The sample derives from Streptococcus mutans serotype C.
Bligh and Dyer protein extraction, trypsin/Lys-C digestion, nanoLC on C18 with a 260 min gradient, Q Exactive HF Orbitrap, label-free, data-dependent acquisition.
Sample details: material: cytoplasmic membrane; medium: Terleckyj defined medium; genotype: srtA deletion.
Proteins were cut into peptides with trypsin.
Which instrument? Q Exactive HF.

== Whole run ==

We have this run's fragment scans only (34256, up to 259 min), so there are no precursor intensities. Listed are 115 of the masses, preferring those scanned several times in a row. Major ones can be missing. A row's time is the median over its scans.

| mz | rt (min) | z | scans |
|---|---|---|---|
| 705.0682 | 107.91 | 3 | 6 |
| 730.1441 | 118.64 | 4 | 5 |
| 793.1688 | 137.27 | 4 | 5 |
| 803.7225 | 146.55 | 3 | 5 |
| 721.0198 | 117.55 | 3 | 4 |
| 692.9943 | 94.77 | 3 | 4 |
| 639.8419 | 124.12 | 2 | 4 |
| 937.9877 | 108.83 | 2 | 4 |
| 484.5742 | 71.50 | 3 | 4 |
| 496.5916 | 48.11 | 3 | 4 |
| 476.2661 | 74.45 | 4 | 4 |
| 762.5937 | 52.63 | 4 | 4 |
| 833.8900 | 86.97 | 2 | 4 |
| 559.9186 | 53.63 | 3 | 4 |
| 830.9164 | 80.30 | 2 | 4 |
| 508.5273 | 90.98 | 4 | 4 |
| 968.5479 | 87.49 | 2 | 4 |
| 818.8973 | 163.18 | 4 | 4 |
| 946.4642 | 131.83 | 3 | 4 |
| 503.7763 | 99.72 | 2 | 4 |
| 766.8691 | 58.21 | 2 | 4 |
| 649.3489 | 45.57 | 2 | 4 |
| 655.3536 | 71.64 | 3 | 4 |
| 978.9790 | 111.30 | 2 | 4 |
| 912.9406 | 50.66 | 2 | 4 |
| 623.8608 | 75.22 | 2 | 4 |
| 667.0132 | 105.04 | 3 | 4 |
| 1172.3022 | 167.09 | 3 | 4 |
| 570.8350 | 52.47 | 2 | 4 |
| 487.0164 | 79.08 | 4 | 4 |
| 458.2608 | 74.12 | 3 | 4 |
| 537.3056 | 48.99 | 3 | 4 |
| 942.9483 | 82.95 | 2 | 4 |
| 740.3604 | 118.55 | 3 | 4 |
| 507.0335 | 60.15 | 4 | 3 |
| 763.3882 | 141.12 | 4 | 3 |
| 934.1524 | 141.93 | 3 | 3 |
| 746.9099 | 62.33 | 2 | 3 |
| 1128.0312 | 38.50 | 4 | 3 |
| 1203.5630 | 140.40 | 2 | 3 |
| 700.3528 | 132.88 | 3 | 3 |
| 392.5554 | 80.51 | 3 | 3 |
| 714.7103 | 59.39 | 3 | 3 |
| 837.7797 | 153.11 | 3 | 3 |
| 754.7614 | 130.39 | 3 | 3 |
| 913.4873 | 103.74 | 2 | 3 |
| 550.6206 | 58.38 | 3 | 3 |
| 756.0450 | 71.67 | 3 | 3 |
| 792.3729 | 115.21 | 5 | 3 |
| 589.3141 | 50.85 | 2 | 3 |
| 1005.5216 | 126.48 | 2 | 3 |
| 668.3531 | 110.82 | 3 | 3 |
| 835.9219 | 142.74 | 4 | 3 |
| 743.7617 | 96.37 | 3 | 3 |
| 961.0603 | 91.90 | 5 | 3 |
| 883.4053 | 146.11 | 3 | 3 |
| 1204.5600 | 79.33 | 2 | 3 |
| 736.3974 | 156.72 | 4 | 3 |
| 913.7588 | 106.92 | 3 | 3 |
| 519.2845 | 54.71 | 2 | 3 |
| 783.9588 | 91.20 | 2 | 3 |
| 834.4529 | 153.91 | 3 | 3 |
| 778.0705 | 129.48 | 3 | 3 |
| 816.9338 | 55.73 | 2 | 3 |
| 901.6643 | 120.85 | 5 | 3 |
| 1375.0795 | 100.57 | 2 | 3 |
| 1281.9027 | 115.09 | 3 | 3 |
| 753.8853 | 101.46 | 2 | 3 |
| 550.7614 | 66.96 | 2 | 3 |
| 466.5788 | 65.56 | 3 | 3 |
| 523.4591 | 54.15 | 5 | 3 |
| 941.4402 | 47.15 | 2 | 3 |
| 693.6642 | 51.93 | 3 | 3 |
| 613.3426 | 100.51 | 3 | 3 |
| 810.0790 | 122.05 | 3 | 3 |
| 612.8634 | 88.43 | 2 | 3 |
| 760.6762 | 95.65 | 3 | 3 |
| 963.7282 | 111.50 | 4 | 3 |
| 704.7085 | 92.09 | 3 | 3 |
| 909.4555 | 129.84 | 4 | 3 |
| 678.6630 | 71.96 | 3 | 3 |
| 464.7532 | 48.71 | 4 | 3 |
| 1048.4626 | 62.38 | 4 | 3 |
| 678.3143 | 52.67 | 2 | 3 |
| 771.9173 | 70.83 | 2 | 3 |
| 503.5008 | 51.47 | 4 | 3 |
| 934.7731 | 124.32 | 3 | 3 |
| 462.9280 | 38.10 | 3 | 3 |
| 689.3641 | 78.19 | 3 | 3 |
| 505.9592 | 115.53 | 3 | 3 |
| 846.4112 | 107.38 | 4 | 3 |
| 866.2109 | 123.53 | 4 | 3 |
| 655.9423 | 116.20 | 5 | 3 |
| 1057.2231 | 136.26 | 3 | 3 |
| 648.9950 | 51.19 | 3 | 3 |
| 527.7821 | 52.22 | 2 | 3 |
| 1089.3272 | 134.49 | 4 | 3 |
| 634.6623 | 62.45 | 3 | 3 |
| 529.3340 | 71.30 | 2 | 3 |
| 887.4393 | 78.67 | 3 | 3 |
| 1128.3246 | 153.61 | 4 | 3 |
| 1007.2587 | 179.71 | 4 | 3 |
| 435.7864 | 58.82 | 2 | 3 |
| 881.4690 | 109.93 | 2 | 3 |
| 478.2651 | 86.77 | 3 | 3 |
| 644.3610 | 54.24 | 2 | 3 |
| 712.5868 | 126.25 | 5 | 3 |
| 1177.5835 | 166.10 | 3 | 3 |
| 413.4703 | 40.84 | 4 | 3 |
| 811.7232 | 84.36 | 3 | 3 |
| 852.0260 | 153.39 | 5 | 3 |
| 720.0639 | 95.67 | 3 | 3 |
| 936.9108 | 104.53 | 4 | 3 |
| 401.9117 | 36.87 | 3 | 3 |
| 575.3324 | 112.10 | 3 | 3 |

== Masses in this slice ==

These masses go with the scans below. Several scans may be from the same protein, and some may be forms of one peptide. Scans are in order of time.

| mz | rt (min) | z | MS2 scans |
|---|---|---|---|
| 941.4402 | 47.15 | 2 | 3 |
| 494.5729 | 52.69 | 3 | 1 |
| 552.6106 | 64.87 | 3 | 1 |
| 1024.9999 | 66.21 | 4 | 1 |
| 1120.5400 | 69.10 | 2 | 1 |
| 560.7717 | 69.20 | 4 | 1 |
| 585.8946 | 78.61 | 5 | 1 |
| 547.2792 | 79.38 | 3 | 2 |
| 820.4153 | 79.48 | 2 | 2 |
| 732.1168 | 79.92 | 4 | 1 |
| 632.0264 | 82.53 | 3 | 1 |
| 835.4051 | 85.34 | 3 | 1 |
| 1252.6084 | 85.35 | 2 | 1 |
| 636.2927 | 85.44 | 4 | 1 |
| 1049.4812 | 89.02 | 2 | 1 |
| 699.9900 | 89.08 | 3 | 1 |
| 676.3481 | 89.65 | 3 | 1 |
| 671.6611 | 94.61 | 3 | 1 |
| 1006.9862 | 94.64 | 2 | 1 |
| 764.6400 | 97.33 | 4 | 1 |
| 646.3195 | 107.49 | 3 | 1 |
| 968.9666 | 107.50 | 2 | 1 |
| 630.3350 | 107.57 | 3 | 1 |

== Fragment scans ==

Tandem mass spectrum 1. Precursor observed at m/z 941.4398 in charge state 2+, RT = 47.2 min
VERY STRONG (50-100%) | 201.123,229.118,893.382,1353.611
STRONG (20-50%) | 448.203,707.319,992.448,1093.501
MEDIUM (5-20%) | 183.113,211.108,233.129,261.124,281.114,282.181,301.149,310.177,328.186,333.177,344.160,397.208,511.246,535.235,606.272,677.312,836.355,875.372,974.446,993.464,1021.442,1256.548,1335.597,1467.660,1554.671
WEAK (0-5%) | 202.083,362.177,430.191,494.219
Ranked matches: {"EVVSNPYTVGETASN(+0.98)GEK": "99%"}
Annotated peaks:
a2 201.123
internal SN 202.083
b2-H2O 211.108
b2 229.118
internal PY-CO 233.129
internal PY 261.124
internal VSN 301.149
b3-H2O 310.177
b3 328.186
y3 333.177
b4-H2O 397.208
y4-H2O 430.191
y4 448.203
b5-H2O 511.246
y5 535.235
y6 606.272
y13²⁺ 677.312
y7 707.319
y8 836.355
y9-H2O 875.372
y9 893.382
y10-H2O 974.446
y10 992.448
y11 1093.501
y12 1256.548
y13-H2O 1335.597
y13 1353.611
y14 1467.660
y15 1554.671

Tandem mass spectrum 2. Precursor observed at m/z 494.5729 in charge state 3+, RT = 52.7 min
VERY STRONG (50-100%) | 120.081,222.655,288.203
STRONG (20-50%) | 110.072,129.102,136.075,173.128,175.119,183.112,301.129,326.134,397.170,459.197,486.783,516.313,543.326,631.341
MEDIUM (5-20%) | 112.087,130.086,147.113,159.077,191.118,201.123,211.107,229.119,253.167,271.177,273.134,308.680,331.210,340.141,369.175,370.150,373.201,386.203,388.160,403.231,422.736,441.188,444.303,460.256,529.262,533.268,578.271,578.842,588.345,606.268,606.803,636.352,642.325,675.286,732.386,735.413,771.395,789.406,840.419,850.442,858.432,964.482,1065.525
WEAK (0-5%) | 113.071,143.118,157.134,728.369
Ranked matches: {"HYSAFSGTDLDIR": "99%"}
Annotated peaks:
Imm-H 110.072
Imm-R-NH3 112.087
Imm-F 120.081
Imm-Y 136.075
internal SA 159.077
y1 175.119
internal DL 229.119
y2-NH3 271.177
a2 273.134
y2 288.203
b2 301.129
b3-H2O 370.150
y3-NH3 386.203
b3 388.160
y3 403.231
b4-H2O 441.188
b4 459.197
y4 516.313
a5 578.271
b5 606.268
y5 631.341
b6-H2O 675.286
y6 732.386
y7-H2O 771.395
y7 789.406
y8-H2O 858.432
Likely interfering peptide: SLAFTNDFKEGVR (3+, m/z 495.26): b2 201.123, y3 331.210, y5 588.345, y6 735.413, y7 850.442, y8 964.482, y9 1065.525

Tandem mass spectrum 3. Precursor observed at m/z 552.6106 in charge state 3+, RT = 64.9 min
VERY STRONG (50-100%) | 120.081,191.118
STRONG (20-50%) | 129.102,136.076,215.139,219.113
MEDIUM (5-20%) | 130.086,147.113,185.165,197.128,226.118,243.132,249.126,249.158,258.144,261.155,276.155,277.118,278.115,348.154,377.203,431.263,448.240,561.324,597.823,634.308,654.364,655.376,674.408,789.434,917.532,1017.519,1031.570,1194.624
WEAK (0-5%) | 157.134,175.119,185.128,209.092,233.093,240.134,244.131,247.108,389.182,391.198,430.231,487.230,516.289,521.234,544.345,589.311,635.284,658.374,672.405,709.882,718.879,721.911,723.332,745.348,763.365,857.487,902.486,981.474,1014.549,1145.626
Ranked matches: {"QYVNFM(+15.99)NAQLGINK": "98%"}
Annotated peaks:
Imm-F 120.081
y1-H2O 129.102
y1-NH3 130.086
Imm-Y 136.076
y1 147.113
y2-NH3 244.131
y2 261.155
b3 391.198
y4 431.263
b4-H2O 487.230
y5 544.345
b5-NH3 635.284
y6-NH3 655.376
y6 672.405
y8 857.487
Likely interfering peptide: AFEIYNKDLLATEK (3+, m/z 552.29): b2 219.113, y2 276.155, b3 348.154, y3 377.203, y4 448.240, y5 561.324, y6 674.408, y7 789.434, y8 917.532, b8 981.474, y9 1031.570

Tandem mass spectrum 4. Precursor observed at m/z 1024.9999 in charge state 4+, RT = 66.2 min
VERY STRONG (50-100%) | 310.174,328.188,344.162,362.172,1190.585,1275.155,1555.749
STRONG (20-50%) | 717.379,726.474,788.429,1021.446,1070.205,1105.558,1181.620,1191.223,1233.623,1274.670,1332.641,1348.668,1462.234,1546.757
Ranked matches: {"EVVSNPYTVGETASN(+0.98)GEKLQNQTTTVDKTSEAAANNISK": "35%", "EVVSN(+0.98)PYTVGETASNGEKLQNQTTTVDKTSEAAANNISK": "10%", "EVVSNPYTVGETASNGEKLQNQTTTVDKTSEAAANNISK as its M+1 isotope": "10%"}
Deamidation and a 13C precursor both add about 1 Da.
Annotated peaks for the leading candidate:
b3-H2O 310.174
b3 328.188
internal PYT-H2O 344.162
internal PYT 362.172
y7 717.379
y8 788.429
y11 1105.558
y22²⁺ 1181.620
y12 1233.623
y24²⁺ 1274.670
y13 1348.668

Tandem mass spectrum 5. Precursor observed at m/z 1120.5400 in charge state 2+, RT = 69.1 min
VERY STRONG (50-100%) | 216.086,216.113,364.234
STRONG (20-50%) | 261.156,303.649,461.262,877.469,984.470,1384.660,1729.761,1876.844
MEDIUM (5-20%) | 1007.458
Ranked matches: {"ILHFDETGAYTDTSIDTVNK": "90%"}
Annotated peaks:
y2 261.156
b3 364.234
y8 877.469
b9 984.470
y18²⁺ 1007.458
y13 1384.660
y16 1729.761
y17 1876.844

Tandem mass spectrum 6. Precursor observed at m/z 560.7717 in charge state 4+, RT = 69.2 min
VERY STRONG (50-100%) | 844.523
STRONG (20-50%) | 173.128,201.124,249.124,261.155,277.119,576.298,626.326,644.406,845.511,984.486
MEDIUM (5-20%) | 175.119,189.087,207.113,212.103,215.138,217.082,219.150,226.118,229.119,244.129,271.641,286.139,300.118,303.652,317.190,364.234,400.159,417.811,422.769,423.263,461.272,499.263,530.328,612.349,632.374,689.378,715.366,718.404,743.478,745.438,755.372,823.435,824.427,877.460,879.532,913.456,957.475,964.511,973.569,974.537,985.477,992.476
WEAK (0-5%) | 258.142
The same neutral mass as scan 5, in a different charge state and at about the same time. Recurring here: scan 5's b3, b9, y2 and y8.
Ranked matches: {"ILHFDETGAYTDTSIDTVNK": "99%"}
Annotated peaks:
y2-NH3 244.129
y2 261.155
b3 364.234
internal HFD 400.159
y4 461.272
y5 576.298
b5 626.326
y6 689.378
b6 755.372
y8 877.460
b9 984.486

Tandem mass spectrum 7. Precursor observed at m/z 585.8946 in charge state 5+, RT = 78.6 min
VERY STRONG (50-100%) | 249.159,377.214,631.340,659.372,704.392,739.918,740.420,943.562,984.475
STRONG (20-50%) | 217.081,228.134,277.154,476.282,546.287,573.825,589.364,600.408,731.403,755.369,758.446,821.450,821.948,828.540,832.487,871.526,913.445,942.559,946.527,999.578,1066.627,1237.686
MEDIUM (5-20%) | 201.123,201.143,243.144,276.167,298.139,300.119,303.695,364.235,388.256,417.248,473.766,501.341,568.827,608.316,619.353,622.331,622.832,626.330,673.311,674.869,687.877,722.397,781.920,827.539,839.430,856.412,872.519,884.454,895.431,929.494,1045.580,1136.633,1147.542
Compared with scan 5, this peptide measures about 685.37 Da heavier. Shared peaks include scan 5's b3 and b9. Shifted by that mass: scan 5's y2 to 946.527 (y8 here).
Ranked matches: {"ILHFDETGAYTDTSIDTVNKDIVTTR": "99%"}
Annotated peaks:
internal SI 201.123
internal TD 217.081
internal NK 243.144
y2 276.167
b3 364.235
y3 377.214
y8²⁺ 473.766
y4 476.282
y10²⁺ 573.825
y5 589.364
b5-H2O 608.316
y11-H2O²⁺ 622.331
y11-NH3²⁺ 622.832
b5 626.330
y11²⁺ 631.340
b12-H2O²⁺ 673.311
y12²⁺ 687.877
y6 704.392
y13-H2O²⁺ 722.397
y13²⁺ 731.403
b6 755.369
y14²⁺ 781.920
y7 832.487
y15²⁺ 839.430
b7 856.412
b8-H2O 895.431
b8 913.445
y8-NH3 929.494
y8 946.527
b9 984.475
b10 1147.542

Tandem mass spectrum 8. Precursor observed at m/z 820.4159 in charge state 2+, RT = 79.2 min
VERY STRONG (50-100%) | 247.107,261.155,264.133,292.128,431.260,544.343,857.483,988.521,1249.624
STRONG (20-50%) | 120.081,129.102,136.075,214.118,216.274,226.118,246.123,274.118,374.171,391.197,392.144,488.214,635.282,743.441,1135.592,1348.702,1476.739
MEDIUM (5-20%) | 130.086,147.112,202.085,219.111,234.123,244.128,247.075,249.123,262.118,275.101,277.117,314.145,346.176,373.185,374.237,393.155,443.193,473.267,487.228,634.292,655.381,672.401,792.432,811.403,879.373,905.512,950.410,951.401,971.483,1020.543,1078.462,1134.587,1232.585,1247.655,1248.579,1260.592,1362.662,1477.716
Compared with scan 3, this peptide measures about 15.99 Da lighter. Shared peaks include that scan's b3, y1, y2, y4, y5, y6 and y8.
Ranked matches: {"QYVNFMNAQLGINK": "99%"}
Annotated peaks:
Imm-F 120.081
y1-H2O 129.102
y1-NH3 130.086
Imm-Y 136.075
y1 147.112
internal VN 214.118
internal NF-CO 234.123
y2-NH3 244.128
y2 261.155
internal NF 262.118
a2 264.133
b2-H2O 274.118
b2-NH3 275.101
b2 292.128
internal NAQ 314.145
b3-H2O 373.185
b3-NH3 374.171
y3 374.237
b3 391.197
internal NFM 393.155
y4 431.260
b4-H2O 487.228
b4-NH3 488.214
y5 544.343
b5-H2O 634.292
b5-NH3 635.282
y6-NH3 655.381
y6 672.401
y7 743.441
precursor-H2O²⁺ 811.403
y8 857.483
b7-H2O 879.373
b8-H2O 950.410
b8-NH3 951.401
y9 988.521
y10 1135.592
b11-H2O 1248.579
y11 1249.624
y12 1348.702

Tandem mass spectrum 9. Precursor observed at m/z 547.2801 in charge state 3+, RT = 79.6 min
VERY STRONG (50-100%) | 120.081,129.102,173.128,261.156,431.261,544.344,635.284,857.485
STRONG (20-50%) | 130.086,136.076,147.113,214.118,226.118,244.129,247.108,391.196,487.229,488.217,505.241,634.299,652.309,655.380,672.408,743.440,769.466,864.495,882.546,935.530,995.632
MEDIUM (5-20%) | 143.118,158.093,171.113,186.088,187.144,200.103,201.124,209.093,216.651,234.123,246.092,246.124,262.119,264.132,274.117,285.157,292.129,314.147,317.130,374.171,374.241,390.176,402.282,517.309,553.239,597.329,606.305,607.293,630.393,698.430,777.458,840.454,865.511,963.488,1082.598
Same neutral mass as scan 8, at another charge and at about the same time. The peaks in common include scan 8's y1, y2, y3, y4, y5, y6, y7 and y8.
Ranked matches: {"QYVNFMNAQLGINK": "99%"}
Annotated peaks:
Imm-F 120.081
y1-H2O 129.102
y1-NH3 130.086
Imm-Y 136.076
internal LG-CO 143.118
y1 147.113
internal NA-CO 158.093
internal LG 171.113
internal NA 186.088
internal AQ 200.103
internal VN 214.118
internal NF-CO 234.123
y2-NH3 244.129
internal MN 246.092
y2 261.156
internal NF 262.119
a2 264.132
b2-H2O 274.117
internal GIN 285.157
b2 292.129
internal NAQ 314.147
internal MNA 317.130
b3-NH3 374.171
y3 374.241
b3 391.196
y4 431.261
b4-H2O 487.229
b4-NH3 488.217
b4 505.241
y5 544.344
b5-H2O 634.299
b5-NH3 635.284
b5 652.309
y6-NH3 655.380
y6 672.408
y7 743.440
y8-NH3 840.454
y8 857.485
Likely interfering peptide: SLNNQFASFIDKVR (3+, m/z 546.96): b2 201.124, y3 402.282, y4 517.309, y5 630.393, y6 777.458, y7 864.495, y8 935.530, y9 1082.598

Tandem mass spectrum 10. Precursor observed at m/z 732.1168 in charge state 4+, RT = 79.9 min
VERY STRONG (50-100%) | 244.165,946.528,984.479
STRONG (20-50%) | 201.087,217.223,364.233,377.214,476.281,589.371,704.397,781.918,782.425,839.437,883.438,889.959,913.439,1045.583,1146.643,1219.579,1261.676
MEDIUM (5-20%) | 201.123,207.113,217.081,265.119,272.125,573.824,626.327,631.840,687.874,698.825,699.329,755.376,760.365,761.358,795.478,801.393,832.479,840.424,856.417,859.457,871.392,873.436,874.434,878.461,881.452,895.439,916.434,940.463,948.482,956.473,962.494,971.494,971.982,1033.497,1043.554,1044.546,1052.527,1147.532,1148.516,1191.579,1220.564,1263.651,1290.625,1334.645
The same neutral mass as scan 7, at another charge. The peaks in common include that scan's y5, y6, y7, y8, y10²⁺, y12²⁺, y14²⁺ and y15²⁺.
Ranked matches: {"ILHFDETGAYTDTSIDTVNKDIVTTR": "99%"}
Annotated peaks:
internal SI 201.123
internal TD 217.081
internal YT 265.119
b3 364.233
y3 377.214
y4 476.281
y10²⁺ 573.824
y5 589.371
b5 626.327
y12²⁺ 687.874
y6 704.397
b6 755.376
y14²⁺ 781.918
y14²⁺ M+1 782.425
y7 832.479
y15²⁺ 839.437
b7 856.417
y16-NH3²⁺ 881.452
y16²⁺ 889.959
b8-H2O 895.439
b8 913.439
y8 946.528
y17-H2O²⁺ 962.494
y17²⁺ 971.494
b9 984.479
y9 1045.583
y10 1146.643
b10 1147.532
y11 1261.676

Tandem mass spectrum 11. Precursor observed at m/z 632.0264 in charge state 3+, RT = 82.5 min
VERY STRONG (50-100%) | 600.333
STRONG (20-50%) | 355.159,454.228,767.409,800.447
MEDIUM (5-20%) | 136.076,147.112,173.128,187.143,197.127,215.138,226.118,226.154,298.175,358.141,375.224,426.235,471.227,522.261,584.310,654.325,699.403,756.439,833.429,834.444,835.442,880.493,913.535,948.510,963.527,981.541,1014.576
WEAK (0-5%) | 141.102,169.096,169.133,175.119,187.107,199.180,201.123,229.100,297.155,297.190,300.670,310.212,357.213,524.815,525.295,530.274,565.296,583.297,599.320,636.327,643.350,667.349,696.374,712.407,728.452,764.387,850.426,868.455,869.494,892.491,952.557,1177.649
Ranked matches: {"APKPMELLTITVPQEVK": "99%"}
Annotated peaks:
a2 141.102
y1 147.112
b2 169.096
internal VP-CO 169.133
internal TV-CO 173.128
internal LT-CO 187.143
internal VP 197.127
internal TV 201.123
internal LT 215.138
internal PQ 226.118
internal PK 226.154
internal PM 229.100
b3 297.190
internal TVP 298.175
y5²⁺ 300.670
internal PQE 355.159
y3-H2O 357.213
internal PME 358.141
y3 375.224
internal TVPQ 426.235
internal VPQE 454.228
internal PMEL 471.227
internal PMELL 584.310
y5 600.333
b6 654.325
internal PKPMEL 696.374
y6 699.403
b7 767.409
y7 800.447
b8 880.493
y8 913.535
b9-H2O 963.527
b9 981.541
y9 1014.576
Likely interfering peptide: FRPELLITVGYTDEKIEPSYR (4+, m/z 632.34): y1 175.119, b4 530.274, b5 643.350, b6 756.439, y6 764.387, y7 892.491

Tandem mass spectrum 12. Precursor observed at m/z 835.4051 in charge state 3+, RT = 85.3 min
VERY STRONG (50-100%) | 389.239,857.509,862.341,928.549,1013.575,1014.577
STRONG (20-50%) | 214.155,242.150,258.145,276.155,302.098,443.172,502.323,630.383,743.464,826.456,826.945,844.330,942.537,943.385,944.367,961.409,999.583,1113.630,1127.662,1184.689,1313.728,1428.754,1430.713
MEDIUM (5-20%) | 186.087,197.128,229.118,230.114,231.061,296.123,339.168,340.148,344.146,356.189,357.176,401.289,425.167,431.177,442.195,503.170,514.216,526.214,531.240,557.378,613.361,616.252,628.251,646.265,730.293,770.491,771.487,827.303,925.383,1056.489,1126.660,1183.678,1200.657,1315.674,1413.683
Ranked matches: {"QTTEADTDVIDDSNAANLQILEK": "99%"}
Annotated peaks:
internal NA 186.087
internal ID 229.118
b2 230.114
internal DD 231.061
y2-H2O 258.145
y2 276.155
internal IDD 344.146
y3 389.239
internal DTDV 431.177
b4-H2O 442.195
b4-NH3 443.172
y4 502.323
b5-NH3 514.216
b5 531.240
y5-NH3 613.361
b6-H2O 628.251
y5 630.383
b6 646.265
b7-NH3 730.293
y6 743.464
b8-H2O 844.330
y7 857.509
b8 862.341
y8 928.549
b9 961.409
y9 999.583
b10-H2O 1056.489
y10 1113.630
y11 1200.657
y12 1315.674
y13-NH3 1413.683
y13 1430.713
Likely interfering peptide: QLDEGIAGDNVGVLLR (2+, m/z 834.95): b2 242.150, b3 357.176, y3 401.289, y5 557.378, y7 770.491, y9 942.537, y10 1013.575, y11 1126.660, y12 1183.678

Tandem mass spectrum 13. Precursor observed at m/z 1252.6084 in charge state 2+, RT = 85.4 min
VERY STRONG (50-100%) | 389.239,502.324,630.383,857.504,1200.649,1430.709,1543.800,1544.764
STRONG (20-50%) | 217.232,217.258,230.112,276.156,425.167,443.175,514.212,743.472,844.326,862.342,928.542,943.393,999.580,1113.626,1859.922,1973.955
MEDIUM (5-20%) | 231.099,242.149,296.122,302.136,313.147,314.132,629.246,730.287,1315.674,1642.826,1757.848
Same neutral mass as scan 12, in a different charge state and at about the same time. The peaks in common include that scan's y6, y7, y8, y9, y10, y11, y12 and y13.
Ranked matches: {"QTTEADTDVIDDSNAANLQILEK": "99%"}
Annotated peaks:
b2 230.112
internal TE 231.099
internal LQ 242.149
y2 276.156
internal TEA 302.136
b3-H2O 313.147
b3-NH3 314.132
y3 389.239
b4-NH3 443.175
y4 502.324
b5-NH3 514.212
b6-NH3 629.246
y5 630.383
b7-NH3 730.287
y6 743.472
b8-H2O 844.326
y7 857.504
b8 862.342
y8 928.542
b9-H2O 943.393
y9 999.580
y10 1113.626
y11 1200.649
y12 1315.674
y13 1430.709
y14 1543.800
y18 1973.955

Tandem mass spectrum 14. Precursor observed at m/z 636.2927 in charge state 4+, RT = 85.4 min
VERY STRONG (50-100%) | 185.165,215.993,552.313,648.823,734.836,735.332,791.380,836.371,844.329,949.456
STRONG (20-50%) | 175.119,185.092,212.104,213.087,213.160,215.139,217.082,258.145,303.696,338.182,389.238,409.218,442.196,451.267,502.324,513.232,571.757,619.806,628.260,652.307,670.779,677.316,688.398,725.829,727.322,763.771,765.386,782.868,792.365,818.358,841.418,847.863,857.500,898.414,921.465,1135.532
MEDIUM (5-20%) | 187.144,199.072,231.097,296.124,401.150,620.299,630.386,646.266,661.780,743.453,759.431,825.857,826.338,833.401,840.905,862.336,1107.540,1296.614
Against scan 13, the neutral mass is about 37.94 Da heavier. Recurring here: scan 13's b8, y3, y4, y5 and y7.
Ranked matches: {"QTTEADTDVIDDSNAANLQILEK with a calcium ion in place of two protons (+37.947 Da) (unlocalised)": "90%"}
Annotated peaks:
b2-H2O 212.104
b2-NH3 213.087
y2-H2O 258.145
y3 389.238
b4-H2O 442.196
y4 502.324
b5-H2O 513.232
b6-H2O 628.260
y5 630.386
b6 646.266
y12²⁺ 677.316
y13-H2O²⁺ 725.829
y13²⁺ 734.836
y13²⁺ M+1 735.332
y6 743.453
y14-NH3²⁺ 782.868
y14²⁺ 791.380
y15²⁺ 840.905
b8-H2O 844.329
y7 857.500
b8 862.336
y16²⁺ 898.414

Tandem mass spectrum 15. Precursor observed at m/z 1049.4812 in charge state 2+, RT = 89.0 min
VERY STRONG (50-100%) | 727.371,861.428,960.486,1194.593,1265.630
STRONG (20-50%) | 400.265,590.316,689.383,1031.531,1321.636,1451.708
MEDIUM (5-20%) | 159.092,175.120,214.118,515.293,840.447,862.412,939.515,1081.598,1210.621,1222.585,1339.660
Ranked matches: {"GGVADSC(+57.02)WAYAVGDVSQEVK": "90%"}
Annotated peaks:
Imm-W 159.092
b3 214.118
y5 590.316
y6 689.383
y8 861.428
y9 960.486
y10 1031.531
y11 1194.593
y12 1265.630
y13 1451.708

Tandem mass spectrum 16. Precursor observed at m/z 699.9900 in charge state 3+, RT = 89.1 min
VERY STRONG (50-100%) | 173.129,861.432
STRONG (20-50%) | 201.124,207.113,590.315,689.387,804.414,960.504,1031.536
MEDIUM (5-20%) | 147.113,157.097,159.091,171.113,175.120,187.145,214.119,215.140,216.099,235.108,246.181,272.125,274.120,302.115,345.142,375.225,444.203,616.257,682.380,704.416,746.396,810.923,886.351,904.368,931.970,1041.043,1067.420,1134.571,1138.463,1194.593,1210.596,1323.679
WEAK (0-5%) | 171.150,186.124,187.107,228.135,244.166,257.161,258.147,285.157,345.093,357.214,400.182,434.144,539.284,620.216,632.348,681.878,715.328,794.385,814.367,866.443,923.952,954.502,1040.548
Same neutral mass as scan 15, at another charge and at about the same time. Shared peaks include scan 15's b3, y5, y6, y8, y9, y10 and y11.
Ranked matches: {"GGVADSC(+57.02)WAYAVGDVSQEVK": "99%"}
Annotated peaks:
y1 147.113
internal GV 157.097
Imm-W 159.091
internal VA 171.113
a3 186.124
internal VS 187.107
internal AY-CO 207.113
b3 214.119
internal SQ 216.099
internal GVA 228.135
internal AY 235.108
y2 246.181
a4 257.161
internal VGD 272.125
b4 285.157
internal SQE 345.142
y3-H2O 357.214
y3 375.225
b5 400.182
y5 590.315
y6 689.387
y7 804.414
y8 861.432
b9-H2O 886.351
b9 904.368
y9 960.504
y10 1031.536
b10 1067.420
b11 1138.463
y11 1194.593

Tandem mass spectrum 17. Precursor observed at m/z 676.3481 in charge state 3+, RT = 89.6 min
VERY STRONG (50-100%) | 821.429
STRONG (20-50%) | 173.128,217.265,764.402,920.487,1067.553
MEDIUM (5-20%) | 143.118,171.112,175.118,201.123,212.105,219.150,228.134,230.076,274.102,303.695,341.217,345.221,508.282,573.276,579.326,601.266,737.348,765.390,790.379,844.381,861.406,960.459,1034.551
Ranked matches: {"VAVNYGADAVFVGGQAYGLR": "99%"}
Annotated peaks:
a2 143.118
b2 171.112
y1 175.118
y3 345.221
y4 508.282
y5 579.326
y7 764.402
b8 790.379
y8 821.429
b9-NH3 844.381
b9 861.406
y9 920.487
b10 960.459
y10 1067.553

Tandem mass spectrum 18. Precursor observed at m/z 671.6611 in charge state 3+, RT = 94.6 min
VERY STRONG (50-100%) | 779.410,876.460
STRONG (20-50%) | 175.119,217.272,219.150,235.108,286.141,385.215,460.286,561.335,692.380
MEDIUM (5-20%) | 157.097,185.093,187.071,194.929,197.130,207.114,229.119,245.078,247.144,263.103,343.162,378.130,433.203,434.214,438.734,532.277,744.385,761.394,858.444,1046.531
Ranked matches: {"FVGEVVDFDEPSMTATIR": "99%"}
Annotated peaks:
internal VG 157.097
y1 175.119
internal PS 185.093
internal GE 187.071
a2 219.150
internal EV 229.119
internal DF-CO 235.108
internal DE 245.078
b2 247.144
internal DF 263.103
internal VGE 286.141
internal DFD 378.130
b4 433.203
y8²⁺ 438.734
y4 460.286
b5 532.277
y5 561.335
y6 692.380
y7-H2O 761.394
y7 779.410
y8-H2O 858.444
y8 876.460

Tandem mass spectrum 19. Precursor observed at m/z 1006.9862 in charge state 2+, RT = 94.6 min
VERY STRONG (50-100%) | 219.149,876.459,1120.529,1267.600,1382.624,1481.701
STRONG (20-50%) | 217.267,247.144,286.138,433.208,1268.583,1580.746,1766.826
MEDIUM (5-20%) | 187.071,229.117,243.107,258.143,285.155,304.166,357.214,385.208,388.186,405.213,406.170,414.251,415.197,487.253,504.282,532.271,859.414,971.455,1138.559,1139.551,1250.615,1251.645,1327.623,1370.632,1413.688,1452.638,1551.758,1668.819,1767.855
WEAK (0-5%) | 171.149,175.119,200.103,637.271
The same neutral mass as scan 18, in a different charge state and at about the same time. Recurring here: that scan's b2, b4, b5, y1 and y8.
Ranked matches: {"FVGEVVDFDEPSMTATIR": "99%"}
Annotated peaks:
y1 175.119
internal GE 187.071
a2 219.149
internal EV 229.117
b2 247.144
internal VGE 286.138
b3 304.166
internal VGEV 385.208
a4 405.213
b4-H2O 415.197
b4 433.208
a5 504.282
b5 532.271
y8 876.459
y10 1120.529
y11 1267.600
y12 1382.624
b13 1452.638
y13 1481.701
y14 1580.746
y16 1766.826

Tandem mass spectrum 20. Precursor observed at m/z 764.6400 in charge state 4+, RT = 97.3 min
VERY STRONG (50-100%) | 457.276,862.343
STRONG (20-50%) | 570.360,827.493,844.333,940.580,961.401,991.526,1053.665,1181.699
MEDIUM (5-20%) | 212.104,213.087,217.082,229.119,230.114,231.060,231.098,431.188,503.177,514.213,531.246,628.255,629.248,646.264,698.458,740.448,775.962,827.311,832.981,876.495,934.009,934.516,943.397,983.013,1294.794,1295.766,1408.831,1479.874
Compared with scan 13, the neutral mass is about 551.33 Da heavier. Recurring here: that scan's b2 and b8. Shifted by that mass: that scan's y2 to 827.493 (y7 here), y3 to 940.580 (y8 here), y4 to 1053.665 (y9 here), y5 to 1181.699 (y10 here), y6 to 1294.794 (y11 here).
Ranked matches: {"QTTEADTDVIDDSNAANLQILEKLPNVK": "99%"}
Annotated peaks:
b2-H2O 212.104
b2-NH3 213.087
internal DT 217.082
internal ID 229.119
b2 230.114
internal DD 231.060
internal TE 231.098
y4 457.276
b5-NH3 514.213
b5 531.246
y5 570.360
b6-H2O 628.255
b6-NH3 629.248
b6 646.264
y6 698.458
y13²⁺ 740.448
y14²⁺ 775.962
y7 827.493
y15²⁺ 832.981
b8-H2O 844.333
b8 862.343
y16²⁺ 876.495
y17²⁺ 934.009
y17²⁺ M+1 934.516
y8 940.580
b9-H2O 943.397
b9 961.401
y18-NH3²⁺ 983.013
y18²⁺ 991.526
y9 1053.665
y10 1181.699
y11 1294.794
y12 1408.831
y13 1479.874

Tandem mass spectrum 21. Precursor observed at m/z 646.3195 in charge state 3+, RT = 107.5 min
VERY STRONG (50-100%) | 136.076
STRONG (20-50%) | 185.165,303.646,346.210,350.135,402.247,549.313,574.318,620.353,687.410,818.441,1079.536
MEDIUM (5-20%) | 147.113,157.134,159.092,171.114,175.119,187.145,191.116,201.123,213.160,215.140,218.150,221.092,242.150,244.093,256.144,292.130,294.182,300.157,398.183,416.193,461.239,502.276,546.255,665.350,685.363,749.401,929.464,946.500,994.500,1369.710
Ranked matches: {"YGEIYTTYQMILDGAAK": "99%"}
Annotated peaks:
Imm-Y 136.076
y1 147.113
y2-NH3 201.123
y2 218.150
b2 221.092
internal DGA 244.093
internal YQ 292.130
internal GEI 300.157
y4 346.210
b3 350.135
y5 461.239
y6 574.318
y7 687.410
y8 818.441
y9-NH3 929.464
y9 946.500
Likely interfering peptide: ITPWNFDEIVDKESSAEAFINR (4+, m/z 646.07): y1 175.119, b2 215.140, y3 402.247, y4 549.313, y5 620.353, y9 994.500

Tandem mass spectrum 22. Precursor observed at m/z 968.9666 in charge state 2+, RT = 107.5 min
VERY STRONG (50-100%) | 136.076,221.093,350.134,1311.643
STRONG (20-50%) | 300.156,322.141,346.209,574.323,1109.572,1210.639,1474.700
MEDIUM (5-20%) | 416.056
Same neutral mass as scan 21, at another charge and at about the same time. The peaks in common include scan 21's b2, b3, y4 and y6.
Ranked matches: {"YGEIYTTYQMILDGAAK": "90%"}
Annotated peaks:
Imm-Y 136.076
b2 221.093
internal GEI 300.156
a3 322.141
y4 346.209
b3 350.134
y6 574.323
y10 1109.572
y12 1311.643
y13 1474.700

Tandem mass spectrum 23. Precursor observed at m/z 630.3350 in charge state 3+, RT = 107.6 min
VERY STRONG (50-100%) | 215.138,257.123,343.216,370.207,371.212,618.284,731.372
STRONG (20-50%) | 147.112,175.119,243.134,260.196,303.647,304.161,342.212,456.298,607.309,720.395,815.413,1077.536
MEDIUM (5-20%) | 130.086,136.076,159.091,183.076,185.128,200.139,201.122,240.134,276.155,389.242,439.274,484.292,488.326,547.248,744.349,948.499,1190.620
Ranked matches: {"IEQAEKLEDILSMIEK": "99%"}
Annotated peaks:
y1-NH3 130.086
y1 147.112
a2 215.138
b2 243.134
y2 276.155
y5²⁺ 304.161
y3 389.242
y5 607.309
y6 720.395
y14-NH3²⁺ 815.413
y8 948.499
y9 1077.536
y10 1190.620

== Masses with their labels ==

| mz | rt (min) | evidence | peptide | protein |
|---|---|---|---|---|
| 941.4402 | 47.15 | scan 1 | EVVSNPYTVGETASN(+0.98)GEK | gtfB |
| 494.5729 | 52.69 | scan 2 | HYSAFSGTDLDIR | Cysteine hydrolase (A0AAX1K2K7) |
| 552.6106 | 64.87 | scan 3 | QYVNFM(+15.99)NAQLGINK | a variant or close relative of gtfB |
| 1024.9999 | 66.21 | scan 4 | EVVSNPYTVGETASN(+0.98)GEKLQNQTTTVDKTSEAAANNISK (only a guess) | gtfB, if the peptide is right |
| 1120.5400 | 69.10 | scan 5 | ILHFDETGAYTDTSIDTVNK | gtfB |
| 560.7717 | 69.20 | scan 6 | ILHFDETGAYTDTSIDTVNK | gtfB |
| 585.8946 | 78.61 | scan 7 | ILHFDETGAYTDTSIDTVNKDIVTTR | gtfB |
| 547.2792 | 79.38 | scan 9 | QYVNFMNAQLGINK | a variant or close relative of gtfB |
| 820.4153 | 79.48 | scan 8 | QYVNFMNAQLGINK | a variant or close relative of gtfB |
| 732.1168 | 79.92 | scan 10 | ILHFDETGAYTDTSIDTVNKDIVTTR | gtfB |
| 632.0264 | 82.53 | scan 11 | APKPMELLTITVPQEVK | U32 family peptidase (A0AAX1K4W6) |
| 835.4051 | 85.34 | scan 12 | QTTEADTDVIDDSNAANLQILEK | gtfB |
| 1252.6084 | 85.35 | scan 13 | QTTEADTDVIDDSNAANLQILEK | gtfB |
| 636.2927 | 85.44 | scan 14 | QTTEADTDVIDDSNAANLQILEK plus a calcium ion in place of two protons (+37.947 Da), site not determined | gtfB |
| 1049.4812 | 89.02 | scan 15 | GGVADSC(+57.02)WAYAVGDVSQEVK | map |
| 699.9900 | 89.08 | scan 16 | GGVADSC(+57.02)WAYAVGDVSQEVK | map |
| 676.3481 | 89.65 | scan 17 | VAVNYGADAVFVGGQAYGLR | U32 family peptidase (A0AAX1K4W6) |
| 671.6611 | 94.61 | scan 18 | FVGEVVDFDEPSMTATIR | U32 family peptidase (A0AAX1K4W6) |
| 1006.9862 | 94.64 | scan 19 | FVGEVVDFDEPSMTATIR | U32 family peptidase (A0AAX1K4W6) |
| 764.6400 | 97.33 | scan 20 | QTTEADTDVIDDSNAANLQILEKLPNVK | gtfB |
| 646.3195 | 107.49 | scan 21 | YGEIYTTYQMILDGAAK | murT |
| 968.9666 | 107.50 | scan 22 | YGEIYTTYQMILDGAAK | murT |
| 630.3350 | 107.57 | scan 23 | IEQAEKLEDILSMIEK | murT |

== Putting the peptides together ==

- Scans 1, 3, 5, 6, 7, 8, 9, 10, 12, 13, 14 and 20: 6 peptides of Glucosyltransferase-I (gtfB, P08987) or of its close relatives. Scan 4 may belong here too.
- Scans 11, 17, 18 and 19: 3 peptides of U32 family peptidase (IGS65_004260, A0AAX1K4W6). These scans cover residues 22-41, 329-346 and 385-401 of its 428 residues.
- Scans 21, 22 and 23: 2 peptides of Lipid II isoglutaminyl synthase (glutamine-hydrolyzing) subunit MurT (murT, A0AAX1K405). These scans cover residues 141-157 and 399-414 of its 447 residues.